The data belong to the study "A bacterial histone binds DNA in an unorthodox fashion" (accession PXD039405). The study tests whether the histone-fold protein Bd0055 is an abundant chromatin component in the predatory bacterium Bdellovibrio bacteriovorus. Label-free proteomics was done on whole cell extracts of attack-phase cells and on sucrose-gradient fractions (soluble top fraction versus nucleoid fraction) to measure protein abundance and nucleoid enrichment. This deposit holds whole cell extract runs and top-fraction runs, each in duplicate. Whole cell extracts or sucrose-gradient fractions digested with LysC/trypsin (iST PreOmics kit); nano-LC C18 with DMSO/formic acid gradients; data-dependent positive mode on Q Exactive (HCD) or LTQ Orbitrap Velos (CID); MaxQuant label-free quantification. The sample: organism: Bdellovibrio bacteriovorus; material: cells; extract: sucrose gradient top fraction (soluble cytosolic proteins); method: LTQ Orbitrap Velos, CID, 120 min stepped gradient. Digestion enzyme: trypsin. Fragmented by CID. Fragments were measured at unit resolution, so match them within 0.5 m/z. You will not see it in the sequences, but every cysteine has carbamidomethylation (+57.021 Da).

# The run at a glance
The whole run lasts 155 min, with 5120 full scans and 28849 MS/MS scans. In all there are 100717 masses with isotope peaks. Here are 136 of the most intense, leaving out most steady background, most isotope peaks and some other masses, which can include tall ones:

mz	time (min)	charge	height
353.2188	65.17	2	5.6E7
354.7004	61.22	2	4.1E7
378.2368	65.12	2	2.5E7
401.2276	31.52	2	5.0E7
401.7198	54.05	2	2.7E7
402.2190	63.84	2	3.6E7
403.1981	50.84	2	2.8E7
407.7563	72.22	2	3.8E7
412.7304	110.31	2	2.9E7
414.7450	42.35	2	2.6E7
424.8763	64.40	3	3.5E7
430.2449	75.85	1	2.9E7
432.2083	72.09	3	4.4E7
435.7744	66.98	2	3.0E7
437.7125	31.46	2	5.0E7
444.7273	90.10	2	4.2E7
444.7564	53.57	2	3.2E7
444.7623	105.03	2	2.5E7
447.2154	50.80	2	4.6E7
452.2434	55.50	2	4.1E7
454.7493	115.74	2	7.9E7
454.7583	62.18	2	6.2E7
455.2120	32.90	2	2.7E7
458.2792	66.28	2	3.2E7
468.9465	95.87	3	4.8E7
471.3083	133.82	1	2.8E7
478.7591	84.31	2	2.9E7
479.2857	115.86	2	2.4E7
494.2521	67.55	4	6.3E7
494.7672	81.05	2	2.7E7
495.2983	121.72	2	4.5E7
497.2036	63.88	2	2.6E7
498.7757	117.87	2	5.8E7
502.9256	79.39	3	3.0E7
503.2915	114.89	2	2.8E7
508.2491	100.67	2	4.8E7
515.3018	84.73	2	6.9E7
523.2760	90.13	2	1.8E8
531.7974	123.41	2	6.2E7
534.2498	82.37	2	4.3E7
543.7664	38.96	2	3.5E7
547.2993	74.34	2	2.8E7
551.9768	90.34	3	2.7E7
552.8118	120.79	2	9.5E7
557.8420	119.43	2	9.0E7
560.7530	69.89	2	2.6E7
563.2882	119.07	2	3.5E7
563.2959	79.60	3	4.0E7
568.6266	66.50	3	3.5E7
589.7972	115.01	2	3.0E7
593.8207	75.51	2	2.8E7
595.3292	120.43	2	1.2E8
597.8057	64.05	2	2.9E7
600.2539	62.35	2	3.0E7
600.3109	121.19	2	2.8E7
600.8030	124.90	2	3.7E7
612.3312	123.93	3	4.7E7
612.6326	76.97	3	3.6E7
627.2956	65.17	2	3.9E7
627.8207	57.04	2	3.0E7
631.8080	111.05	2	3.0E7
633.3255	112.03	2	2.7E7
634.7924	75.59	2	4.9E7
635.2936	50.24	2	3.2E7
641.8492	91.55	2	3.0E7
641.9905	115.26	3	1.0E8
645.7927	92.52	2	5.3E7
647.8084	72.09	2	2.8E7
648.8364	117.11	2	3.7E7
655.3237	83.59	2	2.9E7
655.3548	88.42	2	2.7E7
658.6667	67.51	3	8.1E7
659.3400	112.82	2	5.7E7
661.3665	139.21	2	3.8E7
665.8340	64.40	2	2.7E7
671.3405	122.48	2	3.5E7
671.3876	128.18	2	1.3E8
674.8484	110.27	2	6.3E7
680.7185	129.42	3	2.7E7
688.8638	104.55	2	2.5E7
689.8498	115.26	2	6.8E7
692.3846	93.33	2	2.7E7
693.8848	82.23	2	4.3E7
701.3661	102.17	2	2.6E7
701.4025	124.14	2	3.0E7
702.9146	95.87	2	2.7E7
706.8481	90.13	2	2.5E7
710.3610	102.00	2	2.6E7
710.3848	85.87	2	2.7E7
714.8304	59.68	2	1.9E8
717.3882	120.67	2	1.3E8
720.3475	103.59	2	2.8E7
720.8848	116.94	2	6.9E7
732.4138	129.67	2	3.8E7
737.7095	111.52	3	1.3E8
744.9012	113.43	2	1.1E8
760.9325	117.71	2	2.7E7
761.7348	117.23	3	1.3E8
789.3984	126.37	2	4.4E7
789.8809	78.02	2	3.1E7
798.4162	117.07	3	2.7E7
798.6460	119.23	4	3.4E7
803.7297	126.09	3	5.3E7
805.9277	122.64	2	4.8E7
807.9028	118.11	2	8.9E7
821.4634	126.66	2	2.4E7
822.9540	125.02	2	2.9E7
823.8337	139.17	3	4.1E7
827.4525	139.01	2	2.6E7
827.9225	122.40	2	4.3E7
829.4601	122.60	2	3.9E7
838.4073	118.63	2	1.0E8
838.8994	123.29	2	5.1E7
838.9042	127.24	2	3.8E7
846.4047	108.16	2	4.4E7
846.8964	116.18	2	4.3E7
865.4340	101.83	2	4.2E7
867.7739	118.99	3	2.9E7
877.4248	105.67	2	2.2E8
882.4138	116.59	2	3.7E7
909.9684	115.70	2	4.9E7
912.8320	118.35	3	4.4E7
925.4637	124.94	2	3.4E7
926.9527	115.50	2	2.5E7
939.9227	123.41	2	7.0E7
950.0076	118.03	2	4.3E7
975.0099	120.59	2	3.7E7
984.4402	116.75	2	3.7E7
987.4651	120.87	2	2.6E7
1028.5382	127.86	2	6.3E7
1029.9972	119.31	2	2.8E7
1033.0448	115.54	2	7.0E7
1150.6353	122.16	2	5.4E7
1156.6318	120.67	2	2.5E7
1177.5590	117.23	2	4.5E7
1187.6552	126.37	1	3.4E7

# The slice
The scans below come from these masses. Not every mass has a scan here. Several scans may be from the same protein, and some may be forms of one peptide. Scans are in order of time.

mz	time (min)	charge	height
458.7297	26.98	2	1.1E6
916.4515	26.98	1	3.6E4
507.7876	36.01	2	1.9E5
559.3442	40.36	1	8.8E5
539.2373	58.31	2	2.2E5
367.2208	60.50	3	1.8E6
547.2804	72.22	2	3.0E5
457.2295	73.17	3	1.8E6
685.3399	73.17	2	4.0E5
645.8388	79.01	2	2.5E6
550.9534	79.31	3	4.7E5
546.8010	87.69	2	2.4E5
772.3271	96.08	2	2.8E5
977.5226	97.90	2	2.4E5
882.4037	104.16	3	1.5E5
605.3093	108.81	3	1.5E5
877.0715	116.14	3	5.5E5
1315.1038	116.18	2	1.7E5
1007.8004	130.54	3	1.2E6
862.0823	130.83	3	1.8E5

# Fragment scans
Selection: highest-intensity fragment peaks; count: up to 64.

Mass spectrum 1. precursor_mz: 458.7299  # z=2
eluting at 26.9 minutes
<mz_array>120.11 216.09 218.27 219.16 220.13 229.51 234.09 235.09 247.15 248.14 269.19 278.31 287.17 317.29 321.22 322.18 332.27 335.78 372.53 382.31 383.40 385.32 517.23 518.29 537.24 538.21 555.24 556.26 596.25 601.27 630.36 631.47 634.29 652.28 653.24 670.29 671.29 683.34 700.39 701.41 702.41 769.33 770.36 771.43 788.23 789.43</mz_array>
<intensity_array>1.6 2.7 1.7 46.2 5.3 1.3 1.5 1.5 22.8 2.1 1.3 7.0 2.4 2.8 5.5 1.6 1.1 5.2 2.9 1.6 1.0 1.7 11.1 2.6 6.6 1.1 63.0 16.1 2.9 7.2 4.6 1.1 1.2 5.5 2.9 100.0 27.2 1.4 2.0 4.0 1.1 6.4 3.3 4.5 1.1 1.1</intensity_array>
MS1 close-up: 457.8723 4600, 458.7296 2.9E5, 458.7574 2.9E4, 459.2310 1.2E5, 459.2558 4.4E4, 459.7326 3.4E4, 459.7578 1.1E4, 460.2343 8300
Likeliest peptide: FVDPHSSK
Reliability: 0.99
Source protein: Microtubule binding protein (Bd1167, Q6MNS1)
Annotation: [(234.09, "y2"), (321.22, "y3"), (555.24, "y5"), (278.31, "y5(2+)"), (670.29, "y6"), (335.78, "y6(2+)"), (769.33, "y7"), (247.15, "b2"), (596.25, "b5"), (683.34, "b6"), (770.36, "b7"), (216.09, "y2-H2O"), (537.24, "y5-H2O"), (652.28, "y6-H2O"), (219.16, "a2"), (556.26, "y5 isotope"), (671.29, "y6 isotope")]

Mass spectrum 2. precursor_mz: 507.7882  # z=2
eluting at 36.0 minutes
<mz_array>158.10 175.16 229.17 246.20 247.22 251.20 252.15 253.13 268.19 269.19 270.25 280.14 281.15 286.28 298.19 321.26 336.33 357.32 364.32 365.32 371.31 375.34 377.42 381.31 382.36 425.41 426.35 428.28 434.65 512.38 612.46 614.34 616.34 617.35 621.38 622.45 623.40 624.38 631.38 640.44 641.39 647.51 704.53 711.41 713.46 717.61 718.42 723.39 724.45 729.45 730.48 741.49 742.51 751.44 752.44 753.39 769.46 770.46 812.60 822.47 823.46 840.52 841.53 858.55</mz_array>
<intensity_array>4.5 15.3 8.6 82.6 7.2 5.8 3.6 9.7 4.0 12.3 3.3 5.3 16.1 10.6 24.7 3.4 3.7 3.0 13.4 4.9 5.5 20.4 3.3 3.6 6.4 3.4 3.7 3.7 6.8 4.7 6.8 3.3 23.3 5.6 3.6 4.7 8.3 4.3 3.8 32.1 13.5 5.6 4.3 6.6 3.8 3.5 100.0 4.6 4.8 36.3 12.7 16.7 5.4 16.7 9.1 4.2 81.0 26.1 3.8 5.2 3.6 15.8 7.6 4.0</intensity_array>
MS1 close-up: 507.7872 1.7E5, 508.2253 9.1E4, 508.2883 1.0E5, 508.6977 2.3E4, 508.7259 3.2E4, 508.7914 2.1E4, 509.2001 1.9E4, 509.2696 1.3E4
Likeliest peptide: ERLIQEAR
Reliability: 0.99
Source protein: Microtubule binding protein (Bd1167, Q6MNS1)
Annotation: [(175.16, "y1"), (246.20, "y2"), (375.34, "y3"), (616.34, "y5"), (729.45, "y6"), (286.28, "b2"), (512.38, "b4"), (640.44, "b5"), (769.46, "b6"), (840.52, "b7"), (158.10, "y1-NH3"), (229.17, "y2-NH3"), (357.32, "y3-H2O"), (711.41, "y6-H2O"), (268.19, "b2-H2O"), (269.19, "b2-NH3"), (381.31, "b3-H2O"), (382.36, "b3-NH3"), (622.45, "b5-H2O"), (623.40, "b5-NH3"), (751.44, "b6-H2O"), (822.47, "b7-H2O"), (371.31, "a3"), (612.46, "a5"), (741.49, "a6"), (617.35, "y5 isotope"), (624.38, "b5-NH3 isotope"), (641.39, "b5 isotope"), (730.48, "y6 isotope"), (770.46, "b6 isotope"), (841.53, "b7 isotope")]

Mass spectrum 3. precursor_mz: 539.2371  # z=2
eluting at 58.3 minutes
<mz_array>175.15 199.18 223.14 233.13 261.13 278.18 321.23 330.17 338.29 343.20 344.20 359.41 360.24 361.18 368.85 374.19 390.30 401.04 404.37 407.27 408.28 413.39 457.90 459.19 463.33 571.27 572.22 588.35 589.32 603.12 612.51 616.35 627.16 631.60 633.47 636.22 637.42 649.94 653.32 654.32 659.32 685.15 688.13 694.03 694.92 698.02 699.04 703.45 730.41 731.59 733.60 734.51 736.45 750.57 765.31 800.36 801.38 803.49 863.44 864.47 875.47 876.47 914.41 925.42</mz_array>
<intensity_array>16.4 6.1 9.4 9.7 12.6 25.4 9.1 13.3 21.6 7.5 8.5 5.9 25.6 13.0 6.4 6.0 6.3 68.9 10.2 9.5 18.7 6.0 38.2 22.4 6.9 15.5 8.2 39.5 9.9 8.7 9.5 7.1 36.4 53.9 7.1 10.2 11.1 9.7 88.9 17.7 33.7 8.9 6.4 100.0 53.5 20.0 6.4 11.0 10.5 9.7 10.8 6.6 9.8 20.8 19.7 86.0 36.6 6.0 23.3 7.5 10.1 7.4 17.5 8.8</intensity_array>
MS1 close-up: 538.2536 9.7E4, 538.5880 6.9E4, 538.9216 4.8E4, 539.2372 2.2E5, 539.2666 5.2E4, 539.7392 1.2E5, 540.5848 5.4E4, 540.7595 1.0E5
Likeliest peptide: YNM(ox)DLSYR
Reliability: 0.95
Source protein: Microtubule binding protein (Bd1167, Q6MNS1)
Annotation: [(175.15, "y1"), (338.29, "y2"), (653.32, "y5"), (800.36, "y6"), (401.04, "y6(2+)"), (914.41, "y7"), (457.90, "y7(2+)"), (278.18, "b2"), (261.13, "b2-NH3"), (636.22, "b5-NH3"), (407.27, "y3-H2O or b3-H2O"), (408.28, "y3-NH3 or b3-NH3"), (654.32, "y5 isotope"), (801.38, "y6 isotope")]

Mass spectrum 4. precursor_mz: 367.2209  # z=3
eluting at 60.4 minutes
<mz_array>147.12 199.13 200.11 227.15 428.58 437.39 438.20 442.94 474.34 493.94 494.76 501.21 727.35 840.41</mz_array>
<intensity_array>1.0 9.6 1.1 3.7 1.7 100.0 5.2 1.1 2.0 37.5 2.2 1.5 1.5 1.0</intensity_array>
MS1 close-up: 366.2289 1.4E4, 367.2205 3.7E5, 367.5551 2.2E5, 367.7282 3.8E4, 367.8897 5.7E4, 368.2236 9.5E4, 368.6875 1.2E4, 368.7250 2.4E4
Likeliest peptide: LINRDDLIK
Reliability: 0.70
Competing matches: IINRDDLIK - 0.30
Source protein: Microtubule binding protein (Bd1167, Q6MNS1)
Annotation (top candidate): [(147.12, "y1"), (437.39, "y7(2+)"), (493.94, "y8(2+)"), (227.15, "b2"), (727.35, "b6"), (840.41, "b7"), (199.13, "a2")]

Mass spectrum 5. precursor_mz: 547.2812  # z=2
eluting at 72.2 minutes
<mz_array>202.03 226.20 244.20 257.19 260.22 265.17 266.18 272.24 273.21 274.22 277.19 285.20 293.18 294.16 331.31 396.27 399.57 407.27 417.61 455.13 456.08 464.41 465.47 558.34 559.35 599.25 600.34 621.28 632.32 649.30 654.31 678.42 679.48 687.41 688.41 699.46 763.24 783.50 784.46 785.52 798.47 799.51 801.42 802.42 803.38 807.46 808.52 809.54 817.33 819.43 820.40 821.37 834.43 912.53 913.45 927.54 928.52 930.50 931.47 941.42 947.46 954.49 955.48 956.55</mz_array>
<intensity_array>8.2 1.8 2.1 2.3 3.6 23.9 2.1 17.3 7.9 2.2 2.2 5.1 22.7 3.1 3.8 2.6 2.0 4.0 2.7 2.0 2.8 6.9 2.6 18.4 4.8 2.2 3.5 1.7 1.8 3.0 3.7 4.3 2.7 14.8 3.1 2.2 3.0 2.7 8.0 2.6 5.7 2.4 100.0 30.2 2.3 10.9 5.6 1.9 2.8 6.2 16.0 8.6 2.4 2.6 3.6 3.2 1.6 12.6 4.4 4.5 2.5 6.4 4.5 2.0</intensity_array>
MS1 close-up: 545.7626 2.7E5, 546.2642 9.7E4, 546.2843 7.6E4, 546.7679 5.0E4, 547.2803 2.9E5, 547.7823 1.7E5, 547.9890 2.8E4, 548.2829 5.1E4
Likeliest peptide: YENELNALK
Reliability: 0.99
Source protein: Penicillin G acylase (Bd2313, Q6MKS0)
Annotation: [(260.22, "y2"), (331.31, "y3"), (558.34, "y5"), (687.41, "y6"), (801.42, "y7"), (930.50, "y8"), (293.18, "b2"), (407.27, "b3"), (649.30, "b5"), (763.24, "b6"), (834.43, "b7"), (947.46, "b8"), (783.50, "y7-H2O"), (784.46, "y7-NH3"), (912.53, "y8-H2O"), (913.45, "y8-NH3"), (632.32, "b5-NH3"), (817.33, "b7-NH3"), (265.17, "a2"), (559.35, "y5 isotope"), (688.41, "y6 isotope"), (785.52, "y7-NH3 isotope"), (802.42, "y7 isotope"), (931.47, "y8 isotope")]

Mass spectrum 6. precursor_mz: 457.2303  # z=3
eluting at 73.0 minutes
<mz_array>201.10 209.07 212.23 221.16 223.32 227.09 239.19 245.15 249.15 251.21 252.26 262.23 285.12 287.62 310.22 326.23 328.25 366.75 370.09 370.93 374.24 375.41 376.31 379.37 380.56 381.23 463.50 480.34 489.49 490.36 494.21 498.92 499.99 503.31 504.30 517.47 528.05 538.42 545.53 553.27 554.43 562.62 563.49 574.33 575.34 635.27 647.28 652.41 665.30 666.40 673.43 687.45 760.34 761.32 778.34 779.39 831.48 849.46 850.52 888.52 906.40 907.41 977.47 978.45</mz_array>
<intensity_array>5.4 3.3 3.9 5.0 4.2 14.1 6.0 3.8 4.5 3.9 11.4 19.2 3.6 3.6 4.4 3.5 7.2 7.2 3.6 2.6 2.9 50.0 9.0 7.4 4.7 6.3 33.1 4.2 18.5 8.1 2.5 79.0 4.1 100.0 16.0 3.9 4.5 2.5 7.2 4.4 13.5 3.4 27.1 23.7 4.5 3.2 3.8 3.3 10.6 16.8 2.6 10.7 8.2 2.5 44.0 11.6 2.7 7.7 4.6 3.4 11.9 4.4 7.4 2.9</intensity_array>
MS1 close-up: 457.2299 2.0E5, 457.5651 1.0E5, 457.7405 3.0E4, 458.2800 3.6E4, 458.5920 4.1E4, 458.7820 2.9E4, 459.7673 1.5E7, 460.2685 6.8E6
Likeliest peptide: EDEATHLAGALSR
Reliability: 0.99
Source protein: Microtubule binding protein (Bd1167, Q6MNS1)
Annotation: [(262.23, "y2"), (375.41, "y3"), (503.31, "y5"), (252.26, "y5(2+)"), (574.33, "y6"), (687.45, "y7"), (463.50, "y9(2+)"), (498.92, "y10(2+)"), (563.49, "y11(2+)"), (374.24, "b3"), (554.43, "y11-H2O(2+)"), (227.09, "b2-H2O"), (665.30, "b6-H2O"), (778.34, "b7-H2O"), (849.46, "b8-H2O"), (906.40, "b9-H2O"), (977.47, "b10-H2O"), (489.49, "b10-H2O(2+)"), (376.31, "y3 isotope"), (504.30, "y5 isotope"), (575.34, "y6 isotope"), (779.39, "b7-H2O isotope"), (850.52, "b8-H2O isotope"), (907.41, "b9-H2O isotope"), (978.45, "b10-H2O isotope")]

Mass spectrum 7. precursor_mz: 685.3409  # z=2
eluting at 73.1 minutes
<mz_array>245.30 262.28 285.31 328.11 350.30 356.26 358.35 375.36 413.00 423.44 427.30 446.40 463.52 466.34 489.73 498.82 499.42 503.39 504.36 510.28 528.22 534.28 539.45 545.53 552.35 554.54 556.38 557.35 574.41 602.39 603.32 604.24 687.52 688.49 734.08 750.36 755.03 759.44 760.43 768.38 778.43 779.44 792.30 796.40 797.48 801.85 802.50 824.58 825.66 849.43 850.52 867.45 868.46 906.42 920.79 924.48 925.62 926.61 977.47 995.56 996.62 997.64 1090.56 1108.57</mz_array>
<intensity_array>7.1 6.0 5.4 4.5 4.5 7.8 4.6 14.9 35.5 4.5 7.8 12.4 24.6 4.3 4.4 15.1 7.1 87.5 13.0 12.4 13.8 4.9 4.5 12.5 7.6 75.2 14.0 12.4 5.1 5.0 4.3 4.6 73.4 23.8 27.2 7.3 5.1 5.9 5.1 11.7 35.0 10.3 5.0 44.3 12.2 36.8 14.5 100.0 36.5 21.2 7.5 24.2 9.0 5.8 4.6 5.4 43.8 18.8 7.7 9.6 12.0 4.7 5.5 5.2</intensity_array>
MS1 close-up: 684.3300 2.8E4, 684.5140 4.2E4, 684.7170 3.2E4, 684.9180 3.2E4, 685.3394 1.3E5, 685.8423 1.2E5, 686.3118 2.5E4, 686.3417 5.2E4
The same neutral mass as scan 6, at another charge and at about the same time. The peaks in common include scan 6's y2, y3, y5, y6, y7 and y9(2+).
Likeliest peptide: EDEATHLAGALSR
Reliability: 0.99
Source protein: Microtubule binding protein (Bd1167, Q6MNS1)
Annotation: [(262.28, "y2"), (375.36, "y3"), (446.40, "y4"), (503.39, "y5"), (574.41, "y6"), (687.52, "y7"), (824.58, "y8"), (413.00, "y8(2+)"), (925.62, "y9"), (463.52, "y9(2+)"), (996.62, "y10"), (796.40, "b7"), (867.45, "b8"), (924.48, "b9"), (995.56, "b10"), (1108.57, "b11"), (358.35, "y3-NH3"), (556.38, "y6-H2O"), (356.26, "b3-H2O"), (427.30, "b4-H2O"), (528.22, "b5-H2O"), (778.43, "b7-H2O"), (849.43, "b8-H2O"), (906.42, "b9-H2O"), (977.47, "b10-H2O"), (1090.56, "b11-H2O"), (504.36, "y5 isotope"), (688.49, "y7 isotope"), (779.44, "b7-H2O isotope"), (797.48, "b7 isotope"), (825.66, "y8 isotope"), (850.52, "b8-H2O isotope"), (868.46, "b8 isotope"), (926.61, "y9 isotope"), (997.64, "y10 isotope")]

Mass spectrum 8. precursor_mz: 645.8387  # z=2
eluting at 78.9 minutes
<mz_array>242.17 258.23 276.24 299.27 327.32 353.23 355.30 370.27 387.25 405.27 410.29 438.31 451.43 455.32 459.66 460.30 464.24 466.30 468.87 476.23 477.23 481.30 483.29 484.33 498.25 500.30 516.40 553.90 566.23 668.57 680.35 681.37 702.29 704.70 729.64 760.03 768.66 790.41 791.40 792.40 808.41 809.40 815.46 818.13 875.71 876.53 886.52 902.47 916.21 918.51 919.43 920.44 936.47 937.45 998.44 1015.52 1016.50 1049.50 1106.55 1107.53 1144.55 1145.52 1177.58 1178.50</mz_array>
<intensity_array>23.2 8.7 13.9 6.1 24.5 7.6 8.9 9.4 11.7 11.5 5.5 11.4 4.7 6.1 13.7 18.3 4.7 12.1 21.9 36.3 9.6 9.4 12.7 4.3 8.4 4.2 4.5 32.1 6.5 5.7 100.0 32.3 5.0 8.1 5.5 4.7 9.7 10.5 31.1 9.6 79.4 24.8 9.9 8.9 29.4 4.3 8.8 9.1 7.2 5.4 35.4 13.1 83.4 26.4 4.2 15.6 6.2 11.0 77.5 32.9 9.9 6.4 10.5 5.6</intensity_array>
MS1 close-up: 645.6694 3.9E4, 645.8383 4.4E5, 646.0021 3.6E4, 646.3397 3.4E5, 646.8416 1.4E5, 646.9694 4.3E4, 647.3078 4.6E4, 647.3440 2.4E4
Likeliest peptide: IAGLQQGFAEEK
Reliability: 0.99
Source protein: Microtubule binding protein (Bd1167, Q6MNS1)
Annotation: [(276.24, "y2"), (405.27, "y3"), (476.23, "y4"), (680.35, "y6"), (808.41, "y7"), (936.47, "y8"), (468.87, "y8(2+)"), (1049.50, "y9"), (1106.55, "y10"), (553.90, "y10(2+)"), (1177.58, "y11"), (242.17, "b3"), (355.30, "b4"), (483.29, "b5"), (668.57, "b7"), (815.46, "b8"), (886.52, "b9"), (1015.52, "b10"), (1144.55, "b11"), (258.23, "y2-H2O"), (387.25, "y3-H2O"), (790.41, "y7-H2O"), (791.40, "y7-NH3"), (918.51, "y8-H2O"), (919.43, "y8-NH3"), (516.40, "y9-H2O(2+)"), (466.30, "b5-NH3"), (998.44, "b10-NH3"), (327.32, "a4"), (455.32, "a5"), (477.23, "y4 isotope"), (484.33, "b5 isotope"), (681.37, "y6 isotope"), (792.40, "y7-NH3 isotope"), (809.40, "y7 isotope"), (920.44, "y8-NH3 isotope"), (937.45, "y8 isotope"), (1016.50, "b10 isotope"), (1107.53, "y10 isotope"), (1145.52, "b11 isotope"), (1178.50, "y11 isotope")]

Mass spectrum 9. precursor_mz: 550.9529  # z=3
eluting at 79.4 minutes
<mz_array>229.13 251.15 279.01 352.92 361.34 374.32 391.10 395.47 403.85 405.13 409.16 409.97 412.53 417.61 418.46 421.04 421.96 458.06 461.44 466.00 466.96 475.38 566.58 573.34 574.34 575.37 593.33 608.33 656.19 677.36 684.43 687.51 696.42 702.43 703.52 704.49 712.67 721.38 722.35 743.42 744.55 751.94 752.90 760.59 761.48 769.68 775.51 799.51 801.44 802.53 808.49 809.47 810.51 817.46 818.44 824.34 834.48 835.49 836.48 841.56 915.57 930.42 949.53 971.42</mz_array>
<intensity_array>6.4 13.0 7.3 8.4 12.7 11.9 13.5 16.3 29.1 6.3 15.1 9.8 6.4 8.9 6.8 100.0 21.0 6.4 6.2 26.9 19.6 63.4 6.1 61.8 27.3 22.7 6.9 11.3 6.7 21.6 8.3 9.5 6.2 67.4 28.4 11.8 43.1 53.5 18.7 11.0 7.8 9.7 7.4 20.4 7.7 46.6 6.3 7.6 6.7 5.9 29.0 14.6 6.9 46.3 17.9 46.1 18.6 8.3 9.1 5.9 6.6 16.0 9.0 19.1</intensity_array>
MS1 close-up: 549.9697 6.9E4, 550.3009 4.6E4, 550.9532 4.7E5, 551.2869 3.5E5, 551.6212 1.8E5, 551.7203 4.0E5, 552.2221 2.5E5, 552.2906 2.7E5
Likeliest peptide: LNDHLQLDEAQNLK
Reliability: 0.99
Source protein: Penicillin G acylase (Bd2313, Q6MKS0)
Annotation: [(374.32, "y3"), (573.34, "y5"), (702.43, "y6"), (817.46, "y7"), (930.42, "y8"), (466.00, "y8(2+)"), (712.67, "y12(2+)"), (769.68, "y13(2+)"), (593.33, "b5"), (721.38, "b6"), (361.34, "b6(2+)"), (834.48, "b7"), (417.61, "b7(2+)"), (949.53, "b8"), (475.38, "b8(2+)"), (696.42, "b12(2+)"), (684.43, "y6-H2O"), (799.51, "y7-H2O"), (760.59, "y13-H2O(2+)"), (687.51, "b12-H2O(2+)"), (574.34, "y5 isotope"), (703.52, "y6 isotope"), (722.35, "b6 isotope"), (818.44, "y7 isotope"), (835.49, "b7 isotope")]

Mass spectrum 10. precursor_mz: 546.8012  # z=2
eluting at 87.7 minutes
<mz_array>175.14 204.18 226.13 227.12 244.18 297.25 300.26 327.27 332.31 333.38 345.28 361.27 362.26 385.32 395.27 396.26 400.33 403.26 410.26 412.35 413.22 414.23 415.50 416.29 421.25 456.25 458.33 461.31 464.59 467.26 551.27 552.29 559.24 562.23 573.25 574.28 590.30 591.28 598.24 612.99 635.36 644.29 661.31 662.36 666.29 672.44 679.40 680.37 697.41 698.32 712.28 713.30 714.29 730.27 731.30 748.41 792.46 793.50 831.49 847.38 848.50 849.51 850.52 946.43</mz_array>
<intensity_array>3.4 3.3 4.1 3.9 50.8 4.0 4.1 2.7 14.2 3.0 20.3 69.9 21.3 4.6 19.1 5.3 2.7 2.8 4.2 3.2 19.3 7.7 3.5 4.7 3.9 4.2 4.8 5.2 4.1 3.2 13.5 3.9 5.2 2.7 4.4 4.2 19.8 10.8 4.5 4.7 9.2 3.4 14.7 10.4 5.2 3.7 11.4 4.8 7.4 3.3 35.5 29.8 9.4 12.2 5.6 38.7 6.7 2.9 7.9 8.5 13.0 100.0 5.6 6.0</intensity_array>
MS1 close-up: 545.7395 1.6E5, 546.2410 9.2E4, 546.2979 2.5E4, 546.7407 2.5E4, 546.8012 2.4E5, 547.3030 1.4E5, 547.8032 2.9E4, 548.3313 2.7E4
Likeliest peptide: KYELTLTPQ
Reliability: 0.99
Source protein: Penicillin G acylase (Bd2313, Q6MKS0)
Annotation: [(244.18, "y2"), (345.28, "y3"), (458.33, "y4"), (559.24, "y5"), (672.44, "y6"), (421.25, "b3"), (635.36, "b5"), (748.41, "b6"), (849.51, "b7"), (226.13, "y2-H2O"), (327.27, "y3-H2O"), (403.26, "b3-H2O"), (831.49, "b7-H2O"), (850.52, "b7 isotope")]

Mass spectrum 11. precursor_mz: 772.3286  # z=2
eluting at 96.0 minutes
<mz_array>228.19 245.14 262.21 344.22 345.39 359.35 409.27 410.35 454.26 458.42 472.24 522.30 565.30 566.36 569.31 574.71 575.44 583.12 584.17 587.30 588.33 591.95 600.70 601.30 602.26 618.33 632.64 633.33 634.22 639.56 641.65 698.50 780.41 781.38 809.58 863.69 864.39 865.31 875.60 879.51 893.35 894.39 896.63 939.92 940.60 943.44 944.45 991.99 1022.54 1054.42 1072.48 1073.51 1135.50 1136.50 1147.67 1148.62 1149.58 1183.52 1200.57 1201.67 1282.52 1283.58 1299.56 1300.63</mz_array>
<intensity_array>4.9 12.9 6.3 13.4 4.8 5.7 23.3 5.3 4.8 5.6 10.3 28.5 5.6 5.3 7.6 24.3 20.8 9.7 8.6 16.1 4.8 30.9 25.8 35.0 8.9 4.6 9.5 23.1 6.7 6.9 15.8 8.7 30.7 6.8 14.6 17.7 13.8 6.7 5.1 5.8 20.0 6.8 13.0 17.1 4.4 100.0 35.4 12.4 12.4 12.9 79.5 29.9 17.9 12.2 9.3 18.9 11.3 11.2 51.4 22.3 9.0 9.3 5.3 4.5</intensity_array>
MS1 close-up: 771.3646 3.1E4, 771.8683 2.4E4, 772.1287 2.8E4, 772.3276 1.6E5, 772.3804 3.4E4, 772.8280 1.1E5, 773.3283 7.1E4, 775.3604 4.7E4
Likeliest peptide: DEVQEYEELM(ox)DK
Reliability: 0.99
Source protein: Microtubule binding protein (Bd1167, Q6MNS1)
Annotation: [(262.21, "y2"), (409.27, "y3"), (522.30, "y4"), (780.41, "y6"), (943.44, "y7"), (1072.48, "y8"), (1200.57, "y9"), (1299.56, "y10"), (245.14, "b2"), (344.22, "b3"), (472.24, "b4"), (601.30, "b5"), (893.35, "b7"), (1022.54, "b8"), (1135.50, "b9"), (1282.52, "b10"), (633.33, "y5-H2O"), (1054.42, "y8-H2O"), (1183.52, "y9-NH3"), (591.95, "y9-H2O(2+)"), (454.26, "b4-H2O"), (410.35, "y3 isotope"), (602.26, "b5 isotope"), (781.38, "y6 isotope"), (894.39, "b7 isotope"), (944.45, "y7 isotope"), (1073.51, "y8 isotope"), (1136.50, "b9 isotope"), (1201.67, "y9 isotope"), (1300.63, "y10 isotope")]

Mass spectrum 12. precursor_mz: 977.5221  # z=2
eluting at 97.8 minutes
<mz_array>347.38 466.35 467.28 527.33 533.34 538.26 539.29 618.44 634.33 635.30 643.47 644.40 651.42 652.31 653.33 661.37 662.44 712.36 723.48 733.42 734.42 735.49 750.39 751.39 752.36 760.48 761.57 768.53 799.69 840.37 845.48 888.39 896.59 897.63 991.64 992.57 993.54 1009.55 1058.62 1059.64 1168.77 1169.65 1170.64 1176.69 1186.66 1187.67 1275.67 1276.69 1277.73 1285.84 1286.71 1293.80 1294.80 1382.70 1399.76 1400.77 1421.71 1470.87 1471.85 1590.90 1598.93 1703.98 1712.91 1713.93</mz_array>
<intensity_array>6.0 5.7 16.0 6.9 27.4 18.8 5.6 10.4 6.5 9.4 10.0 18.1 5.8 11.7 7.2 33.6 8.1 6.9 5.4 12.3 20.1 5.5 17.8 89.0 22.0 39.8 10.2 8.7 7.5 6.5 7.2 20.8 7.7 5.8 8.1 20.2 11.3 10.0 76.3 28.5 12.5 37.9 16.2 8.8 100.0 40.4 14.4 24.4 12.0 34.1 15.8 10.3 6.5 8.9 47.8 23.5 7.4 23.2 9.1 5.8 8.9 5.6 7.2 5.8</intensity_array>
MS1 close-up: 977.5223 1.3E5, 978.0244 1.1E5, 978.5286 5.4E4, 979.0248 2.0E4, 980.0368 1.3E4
Likeliest peptide: QLNQANVQLGQVQGELSK
Reliability: 0.99
Source protein: Microtubule binding protein (Bd1167, Q6MNS1)
Annotation: [(347.38, "y3"), (533.34, "y5"), (661.37, "y6"), (760.48, "y7"), (888.39, "y8"), (1058.62, "y10"), (1186.66, "y11"), (1285.84, "y12"), (1399.76, "y13"), (1470.87, "y14"), (1598.93, "y15"), (1712.91, "y16"), (768.53, "b7"), (896.59, "b8"), (1009.55, "b9"), (1293.80, "b12"), (1421.71, "b13"), (644.40, "y6-NH3"), (1169.65, "y11-NH3"), (634.33, "y12-H2O(2+)"), (1382.70, "y13-NH3"), (466.35, "b4-H2O"), (467.28, "b4-NH3"), (538.26, "b5-NH3"), (651.42, "b6-H2O"), (652.31, "b6-NH3"), (750.39, "b7-H2O"), (751.39, "b7-NH3"), (991.64, "b9-H2O"), (992.57, "b9-NH3"), (1176.69, "b11-H2O"), (1275.67, "b12-H2O"), (1276.69, "b12-NH3"), (1590.90, "b15-NH3"), (1703.98, "b16-NH3"), (527.33, "a5"), (643.47, "y12(2+) or y6-H2O"), (539.29, "b5-NH3 isotope"), (662.44, "y6 isotope"), (752.36, "b7-NH3 isotope"), (761.57, "y7 isotope"), (993.54, "b9-NH3 isotope"), (1059.64, "y10 isotope"), (1170.64, "y11-NH3 isotope"), (1187.67, "y11 isotope"), (1277.73, "b12-NH3 isotope"), (1286.71, "y12 isotope"), (1294.80, "b12 isotope"), (1400.77, "y13 isotope"), (1471.85, "y14 isotope"), (1713.93, "y16 isotope")]

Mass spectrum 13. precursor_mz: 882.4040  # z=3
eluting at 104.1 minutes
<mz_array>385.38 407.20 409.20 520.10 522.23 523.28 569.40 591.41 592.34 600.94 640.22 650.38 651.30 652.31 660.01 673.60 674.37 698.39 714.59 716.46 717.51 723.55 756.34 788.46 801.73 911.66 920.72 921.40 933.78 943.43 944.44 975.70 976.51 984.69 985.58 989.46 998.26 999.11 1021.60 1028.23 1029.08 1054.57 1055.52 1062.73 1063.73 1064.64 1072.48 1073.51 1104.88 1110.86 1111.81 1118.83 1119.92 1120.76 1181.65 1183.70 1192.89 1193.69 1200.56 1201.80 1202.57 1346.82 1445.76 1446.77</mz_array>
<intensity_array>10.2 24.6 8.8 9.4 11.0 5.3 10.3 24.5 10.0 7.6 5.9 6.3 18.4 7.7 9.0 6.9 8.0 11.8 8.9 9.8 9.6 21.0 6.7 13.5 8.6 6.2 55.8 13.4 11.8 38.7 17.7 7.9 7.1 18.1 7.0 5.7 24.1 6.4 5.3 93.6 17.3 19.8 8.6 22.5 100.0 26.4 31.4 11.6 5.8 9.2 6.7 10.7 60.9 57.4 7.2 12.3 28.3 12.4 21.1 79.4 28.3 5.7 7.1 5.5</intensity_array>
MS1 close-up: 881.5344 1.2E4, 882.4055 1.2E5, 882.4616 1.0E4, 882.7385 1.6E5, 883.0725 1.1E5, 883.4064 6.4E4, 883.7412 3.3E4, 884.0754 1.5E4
Relative to scan 11, this peptide measures about 1101.55 Da heavier. The peaks in common include scan 11's y3, y4, y7, y8 and y9. Shifted by that mass: scan 11's b2 to 1346.82 (b12 here), b3 to 1445.76 (b13 here).
Likeliest peptide: NEYLASQAPKDEVQEYEELM(ox)DK
Reliability: 0.99
Source protein: Microtubule binding protein (Bd1167, Q6MNS1)
Annotation: [(409.20, "y3"), (522.23, "y4"), (651.30, "y5"), (943.43, "y7"), (1072.48, "y8"), (1200.56, "y9"), (920.72, "y15(2+)"), (984.69, "y16(2+)"), (1028.23, "y17(2+)"), (1063.73, "y18(2+)"), (1119.92, "y19(2+)"), (1201.80, "y20(2+)"), (801.73, "y20(3+)"), (407.20, "b3"), (591.41, "b5"), (1346.82, "b12"), (1445.76, "b13"), (723.55, "b13(2+)"), (933.78, "b16(2+)"), (998.26, "b17(2+)"), (1062.73, "b18(2+)"), (911.66, "y15-H2O(2+)"), (975.70, "y16-H2O(2+)"), (788.46, "b7-H2O"), (1183.70, "b20-H2O(2+)"), (714.59, "b13-H2O(2+) or y11(2+)"), (1192.89, "b20(2+) or y20-H2O(2+)"), (592.34, "b5 isotope"), (652.31, "y5 isotope"), (944.44, "y7 isotope"), (1073.51, "y8 isotope"), (1446.77, "b13 isotope")]

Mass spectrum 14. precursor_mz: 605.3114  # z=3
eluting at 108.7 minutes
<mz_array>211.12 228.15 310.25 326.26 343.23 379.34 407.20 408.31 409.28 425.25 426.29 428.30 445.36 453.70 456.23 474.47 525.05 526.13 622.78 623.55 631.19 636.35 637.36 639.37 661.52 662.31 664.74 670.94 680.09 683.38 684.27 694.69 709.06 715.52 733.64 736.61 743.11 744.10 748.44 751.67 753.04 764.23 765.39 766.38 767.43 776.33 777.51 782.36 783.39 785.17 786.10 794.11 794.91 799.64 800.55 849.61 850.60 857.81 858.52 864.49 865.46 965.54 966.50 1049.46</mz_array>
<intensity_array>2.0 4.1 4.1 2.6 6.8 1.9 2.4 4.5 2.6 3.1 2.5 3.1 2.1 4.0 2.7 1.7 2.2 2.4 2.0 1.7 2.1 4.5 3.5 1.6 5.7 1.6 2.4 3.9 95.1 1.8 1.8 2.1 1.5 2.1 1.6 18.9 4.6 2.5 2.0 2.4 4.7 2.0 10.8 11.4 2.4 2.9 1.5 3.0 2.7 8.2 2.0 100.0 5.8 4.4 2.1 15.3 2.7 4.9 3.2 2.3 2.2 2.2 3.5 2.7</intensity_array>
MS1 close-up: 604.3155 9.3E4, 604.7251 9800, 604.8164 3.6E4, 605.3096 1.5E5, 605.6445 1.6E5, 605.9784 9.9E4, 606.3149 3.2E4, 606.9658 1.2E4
Likeliest peptide: VQDIPWGELHTVEYK
Reliability: 0.99
Source protein: Penicillin G acylase (Bd2313, Q6MKS0)
Annotation: [(310.25, "y2"), (776.33, "y6"), (445.36, "y7(2+)"), (680.09, "y11(2+)"), (736.61, "y12(2+)"), (794.11, "y13(2+)"), (228.15, "b2"), (343.23, "b3"), (456.23, "b4"), (753.04, "b13(2+)"), (785.17, "y13-H2O(2+)"), (777.51, "y6 isotope")]

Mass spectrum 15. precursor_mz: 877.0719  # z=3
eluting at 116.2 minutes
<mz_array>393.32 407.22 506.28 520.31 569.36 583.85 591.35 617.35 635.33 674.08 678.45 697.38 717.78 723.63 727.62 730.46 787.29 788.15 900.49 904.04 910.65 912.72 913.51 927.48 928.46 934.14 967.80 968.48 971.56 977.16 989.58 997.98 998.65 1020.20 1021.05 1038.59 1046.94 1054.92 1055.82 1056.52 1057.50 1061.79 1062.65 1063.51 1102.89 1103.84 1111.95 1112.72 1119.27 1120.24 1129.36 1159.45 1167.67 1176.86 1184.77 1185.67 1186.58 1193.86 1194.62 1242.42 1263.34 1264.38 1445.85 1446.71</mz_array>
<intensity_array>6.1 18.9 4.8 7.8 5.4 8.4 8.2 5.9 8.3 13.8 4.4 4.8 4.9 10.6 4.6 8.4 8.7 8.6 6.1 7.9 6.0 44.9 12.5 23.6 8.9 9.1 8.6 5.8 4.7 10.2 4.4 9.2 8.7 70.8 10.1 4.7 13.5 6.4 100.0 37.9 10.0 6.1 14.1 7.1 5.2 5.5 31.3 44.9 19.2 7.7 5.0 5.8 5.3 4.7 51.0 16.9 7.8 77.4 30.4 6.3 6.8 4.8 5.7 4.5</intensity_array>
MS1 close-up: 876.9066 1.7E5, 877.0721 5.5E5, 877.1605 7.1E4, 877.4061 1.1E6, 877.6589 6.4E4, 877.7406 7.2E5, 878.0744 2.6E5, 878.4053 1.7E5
Against scan 13, this peptide measures about 16.00 Da lighter. Shared peaks include scan 13's b3, b5, b13, b13(2+), b17(2+) and b18(2+). Moved by the same mass: that scan's y3 to 393.32, y4 to 506.28, y5 to 635.33, y7 to 927.48, y8 to 1056.52.
Likeliest peptide: NEYLASQAPKDEVQEYEELMDK
Reliability: 0.99
Source protein: Microtubule binding protein (Bd1167, Q6MNS1)
Annotation: [(393.32, "y3"), (506.28, "y4"), (635.33, "y5"), (927.48, "y7"), (1056.52, "y8"), (912.72, "y15(2+)"), (1020.20, "y17(2+)"), (1055.82, "y18(2+)"), (1111.95, "y19(2+)"), (1193.86, "y20(2+)"), (407.22, "b3"), (520.31, "b4"), (591.35, "b5"), (678.45, "b6"), (674.08, "b12(2+)"), (1445.85, "b13"), (723.63, "b13(2+)"), (787.29, "b14(2+)"), (997.98, "b17(2+)"), (1062.65, "b18(2+)"), (1119.27, "b19(2+)"), (1242.42, "b21(2+)"), (617.35, "y5-H2O"), (1038.59, "y8-H2O"), (1184.77, "b20(2+) or y9"), (928.46, "y7 isotope"), (1057.50, "y8 isotope"), (1446.71, "b13 isotope")]

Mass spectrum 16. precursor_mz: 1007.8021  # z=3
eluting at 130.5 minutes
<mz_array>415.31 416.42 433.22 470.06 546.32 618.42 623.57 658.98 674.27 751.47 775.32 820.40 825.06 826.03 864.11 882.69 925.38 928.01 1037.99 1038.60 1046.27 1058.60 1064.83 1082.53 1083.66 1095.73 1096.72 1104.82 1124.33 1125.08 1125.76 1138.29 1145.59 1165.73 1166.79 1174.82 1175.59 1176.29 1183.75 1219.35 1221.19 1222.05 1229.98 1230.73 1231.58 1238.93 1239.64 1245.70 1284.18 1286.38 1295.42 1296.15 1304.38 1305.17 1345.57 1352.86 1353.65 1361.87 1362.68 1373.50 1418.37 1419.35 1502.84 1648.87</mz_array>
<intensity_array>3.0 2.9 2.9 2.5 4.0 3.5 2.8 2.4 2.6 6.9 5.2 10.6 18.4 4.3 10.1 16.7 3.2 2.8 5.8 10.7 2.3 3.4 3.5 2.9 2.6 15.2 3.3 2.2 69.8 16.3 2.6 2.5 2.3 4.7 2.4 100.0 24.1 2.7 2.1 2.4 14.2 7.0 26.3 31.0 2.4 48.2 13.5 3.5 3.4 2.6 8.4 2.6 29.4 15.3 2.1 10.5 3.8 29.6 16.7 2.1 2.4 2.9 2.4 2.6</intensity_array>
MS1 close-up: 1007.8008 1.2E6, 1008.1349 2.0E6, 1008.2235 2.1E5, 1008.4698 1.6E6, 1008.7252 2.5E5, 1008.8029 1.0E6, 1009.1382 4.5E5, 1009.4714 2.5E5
Likeliest peptide: ADIDMQTGDVVLDFGQAYFDSDSDRLK
Reliability: 0.99
Source protein: Microtubule binding protein (Bd1167, Q6MNS1)
Annotation: [(618.42, "y5"), (820.40, "y7"), (1082.53, "y9"), (1245.70, "y10"), (658.98, "y11(2+)"), (751.47, "y13(2+)"), (1648.87, "y14"), (825.06, "y14(2+)"), (882.69, "y15(2+)"), (1037.99, "y18(2+)"), (1095.73, "y19(2+)"), (1124.33, "y20(2+)"), (1174.82, "y21(2+)"), (1238.93, "y22(2+)"), (1304.38, "y23(2+)"), (1361.87, "y24(2+)"), (1418.37, "y25(2+)"), (415.31, "b4"), (546.32, "b5"), (674.27, "b6"), (775.32, "b7"), (1046.27, "b10"), (1145.59, "b11"), (1373.50, "b13"), (1352.86, "y24-H2O(2+)"), (864.11, "y23-H2O(3+) or y23-NH3(3+)"), (1229.98, "y22-H2O(2+) or y22-NH3(2+)")]

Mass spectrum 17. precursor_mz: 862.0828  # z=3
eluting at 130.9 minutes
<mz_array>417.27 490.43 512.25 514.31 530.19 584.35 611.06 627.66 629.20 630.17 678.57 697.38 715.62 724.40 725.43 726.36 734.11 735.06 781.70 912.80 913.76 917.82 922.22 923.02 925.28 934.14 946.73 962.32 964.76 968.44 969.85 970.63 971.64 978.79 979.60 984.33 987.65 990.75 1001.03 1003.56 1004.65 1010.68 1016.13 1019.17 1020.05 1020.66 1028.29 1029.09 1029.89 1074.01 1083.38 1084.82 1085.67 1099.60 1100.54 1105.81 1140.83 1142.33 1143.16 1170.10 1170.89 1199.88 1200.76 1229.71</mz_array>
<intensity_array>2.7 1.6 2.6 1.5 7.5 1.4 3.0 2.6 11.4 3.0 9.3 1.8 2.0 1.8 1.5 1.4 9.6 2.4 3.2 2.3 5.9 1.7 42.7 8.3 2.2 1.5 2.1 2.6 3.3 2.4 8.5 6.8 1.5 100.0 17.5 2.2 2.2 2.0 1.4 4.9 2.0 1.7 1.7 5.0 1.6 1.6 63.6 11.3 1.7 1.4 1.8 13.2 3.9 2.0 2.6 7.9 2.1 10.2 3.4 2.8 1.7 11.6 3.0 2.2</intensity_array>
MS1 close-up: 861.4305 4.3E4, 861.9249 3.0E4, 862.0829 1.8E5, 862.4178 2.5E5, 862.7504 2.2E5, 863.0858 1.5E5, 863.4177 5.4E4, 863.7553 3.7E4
Likeliest peptide: DADDLVLNMIETNHGPIMDETLK
Reliability: 0.99
Source protein: Penicillin G acylase (Bd2313, Q6MKS0)
Annotation: [(1003.56, "y9"), (678.57, "y12(2+)"), (922.22, "y16(2+)"), (978.79, "y17(2+)"), (1028.29, "y18(2+)"), (1084.82, "y19(2+)"), (1142.33, "y20(2+)"), (1199.88, "y21(2+)"), (417.27, "b4"), (530.19, "b5"), (629.20, "b6"), (1100.54, "b10"), (1229.71, "b11"), (734.11, "y13-H2O(2+)"), (512.25, "b5-H2O"), (969.85, "y17-H2O(2+) or y17-NH3(2+)"), (630.17, "b6 isotope"), (1004.65, "y9 isotope")]

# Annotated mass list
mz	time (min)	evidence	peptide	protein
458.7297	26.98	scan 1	FVDPHSSK	Microtubule binding protein (Q6MNS1)
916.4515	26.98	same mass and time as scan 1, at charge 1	FVDPHSSK	Microtubule binding protein (Q6MNS1)
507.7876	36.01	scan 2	ERLIQEAR	Microtubule binding protein (Q6MNS1)
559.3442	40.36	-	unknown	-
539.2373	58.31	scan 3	YNM(ox)DLSYR	Microtubule binding protein (Q6MNS1)
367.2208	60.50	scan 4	LINRDDLIK (I or L uncertain)	Microtubule binding protein (Q6MNS1)
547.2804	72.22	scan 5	YENELNALK	Penicillin G acylase (Q6MKS0)
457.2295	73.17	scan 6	EDEATHLAGALSR	Microtubule binding protein (Q6MNS1)
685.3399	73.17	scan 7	EDEATHLAGALSR	Microtubule binding protein (Q6MNS1)
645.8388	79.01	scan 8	IAGLQQGFAEEK	Microtubule binding protein (Q6MNS1)
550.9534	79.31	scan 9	LNDHLQLDEAQNLK	Penicillin G acylase (Q6MKS0)
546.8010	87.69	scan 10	KYELTLTPQ	Penicillin G acylase (Q6MKS0)
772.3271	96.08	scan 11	DEVQEYEELM(ox)DK	Microtubule binding protein (Q6MNS1)
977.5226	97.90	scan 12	QLNQANVQLGQVQGELSK	Microtubule binding protein (Q6MNS1)
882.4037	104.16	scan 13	NEYLASQAPKDEVQEYEELM(ox)DK	Microtubule binding protein (Q6MNS1)
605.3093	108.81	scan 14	VQDIPWGELHTVEYK	Penicillin G acylase (Q6MKS0)
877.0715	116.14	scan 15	NEYLASQAPKDEVQEYEELMDK	Microtubule binding protein (Q6MNS1)
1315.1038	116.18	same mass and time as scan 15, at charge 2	NEYLASQAPKDEVQEYEELMDK	Microtubule binding protein (Q6MNS1)
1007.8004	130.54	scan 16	ADIDMQTGDVVLDFGQAYFDSDSDRLK	Microtubule binding protein (Q6MNS1)
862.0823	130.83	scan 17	DADDLVLNMIETNHGPIMDETLK	Penicillin G acylase (Q6MKS0)

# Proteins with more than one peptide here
- Scans 1, 2, 3, 4, 6, 7, 8, 11, 12, 13, 15 and 16: 10 peptides of Microtubule binding protein (Bd1167, Q6MNS1). These scans cover residues 75-96, 109-116, 146-154, 244-261, 270-282, 291-302, 355-381, 426-433 and 442-449 of its 522 residues.
- Scans 5, 9, 10, 14 and 17: 5 peptides of Penicillin G acylase (Bd2313, Q6MKS0). These scans cover residues 328-350, 515-537, 618-632 and 735-743 of its 743 residues.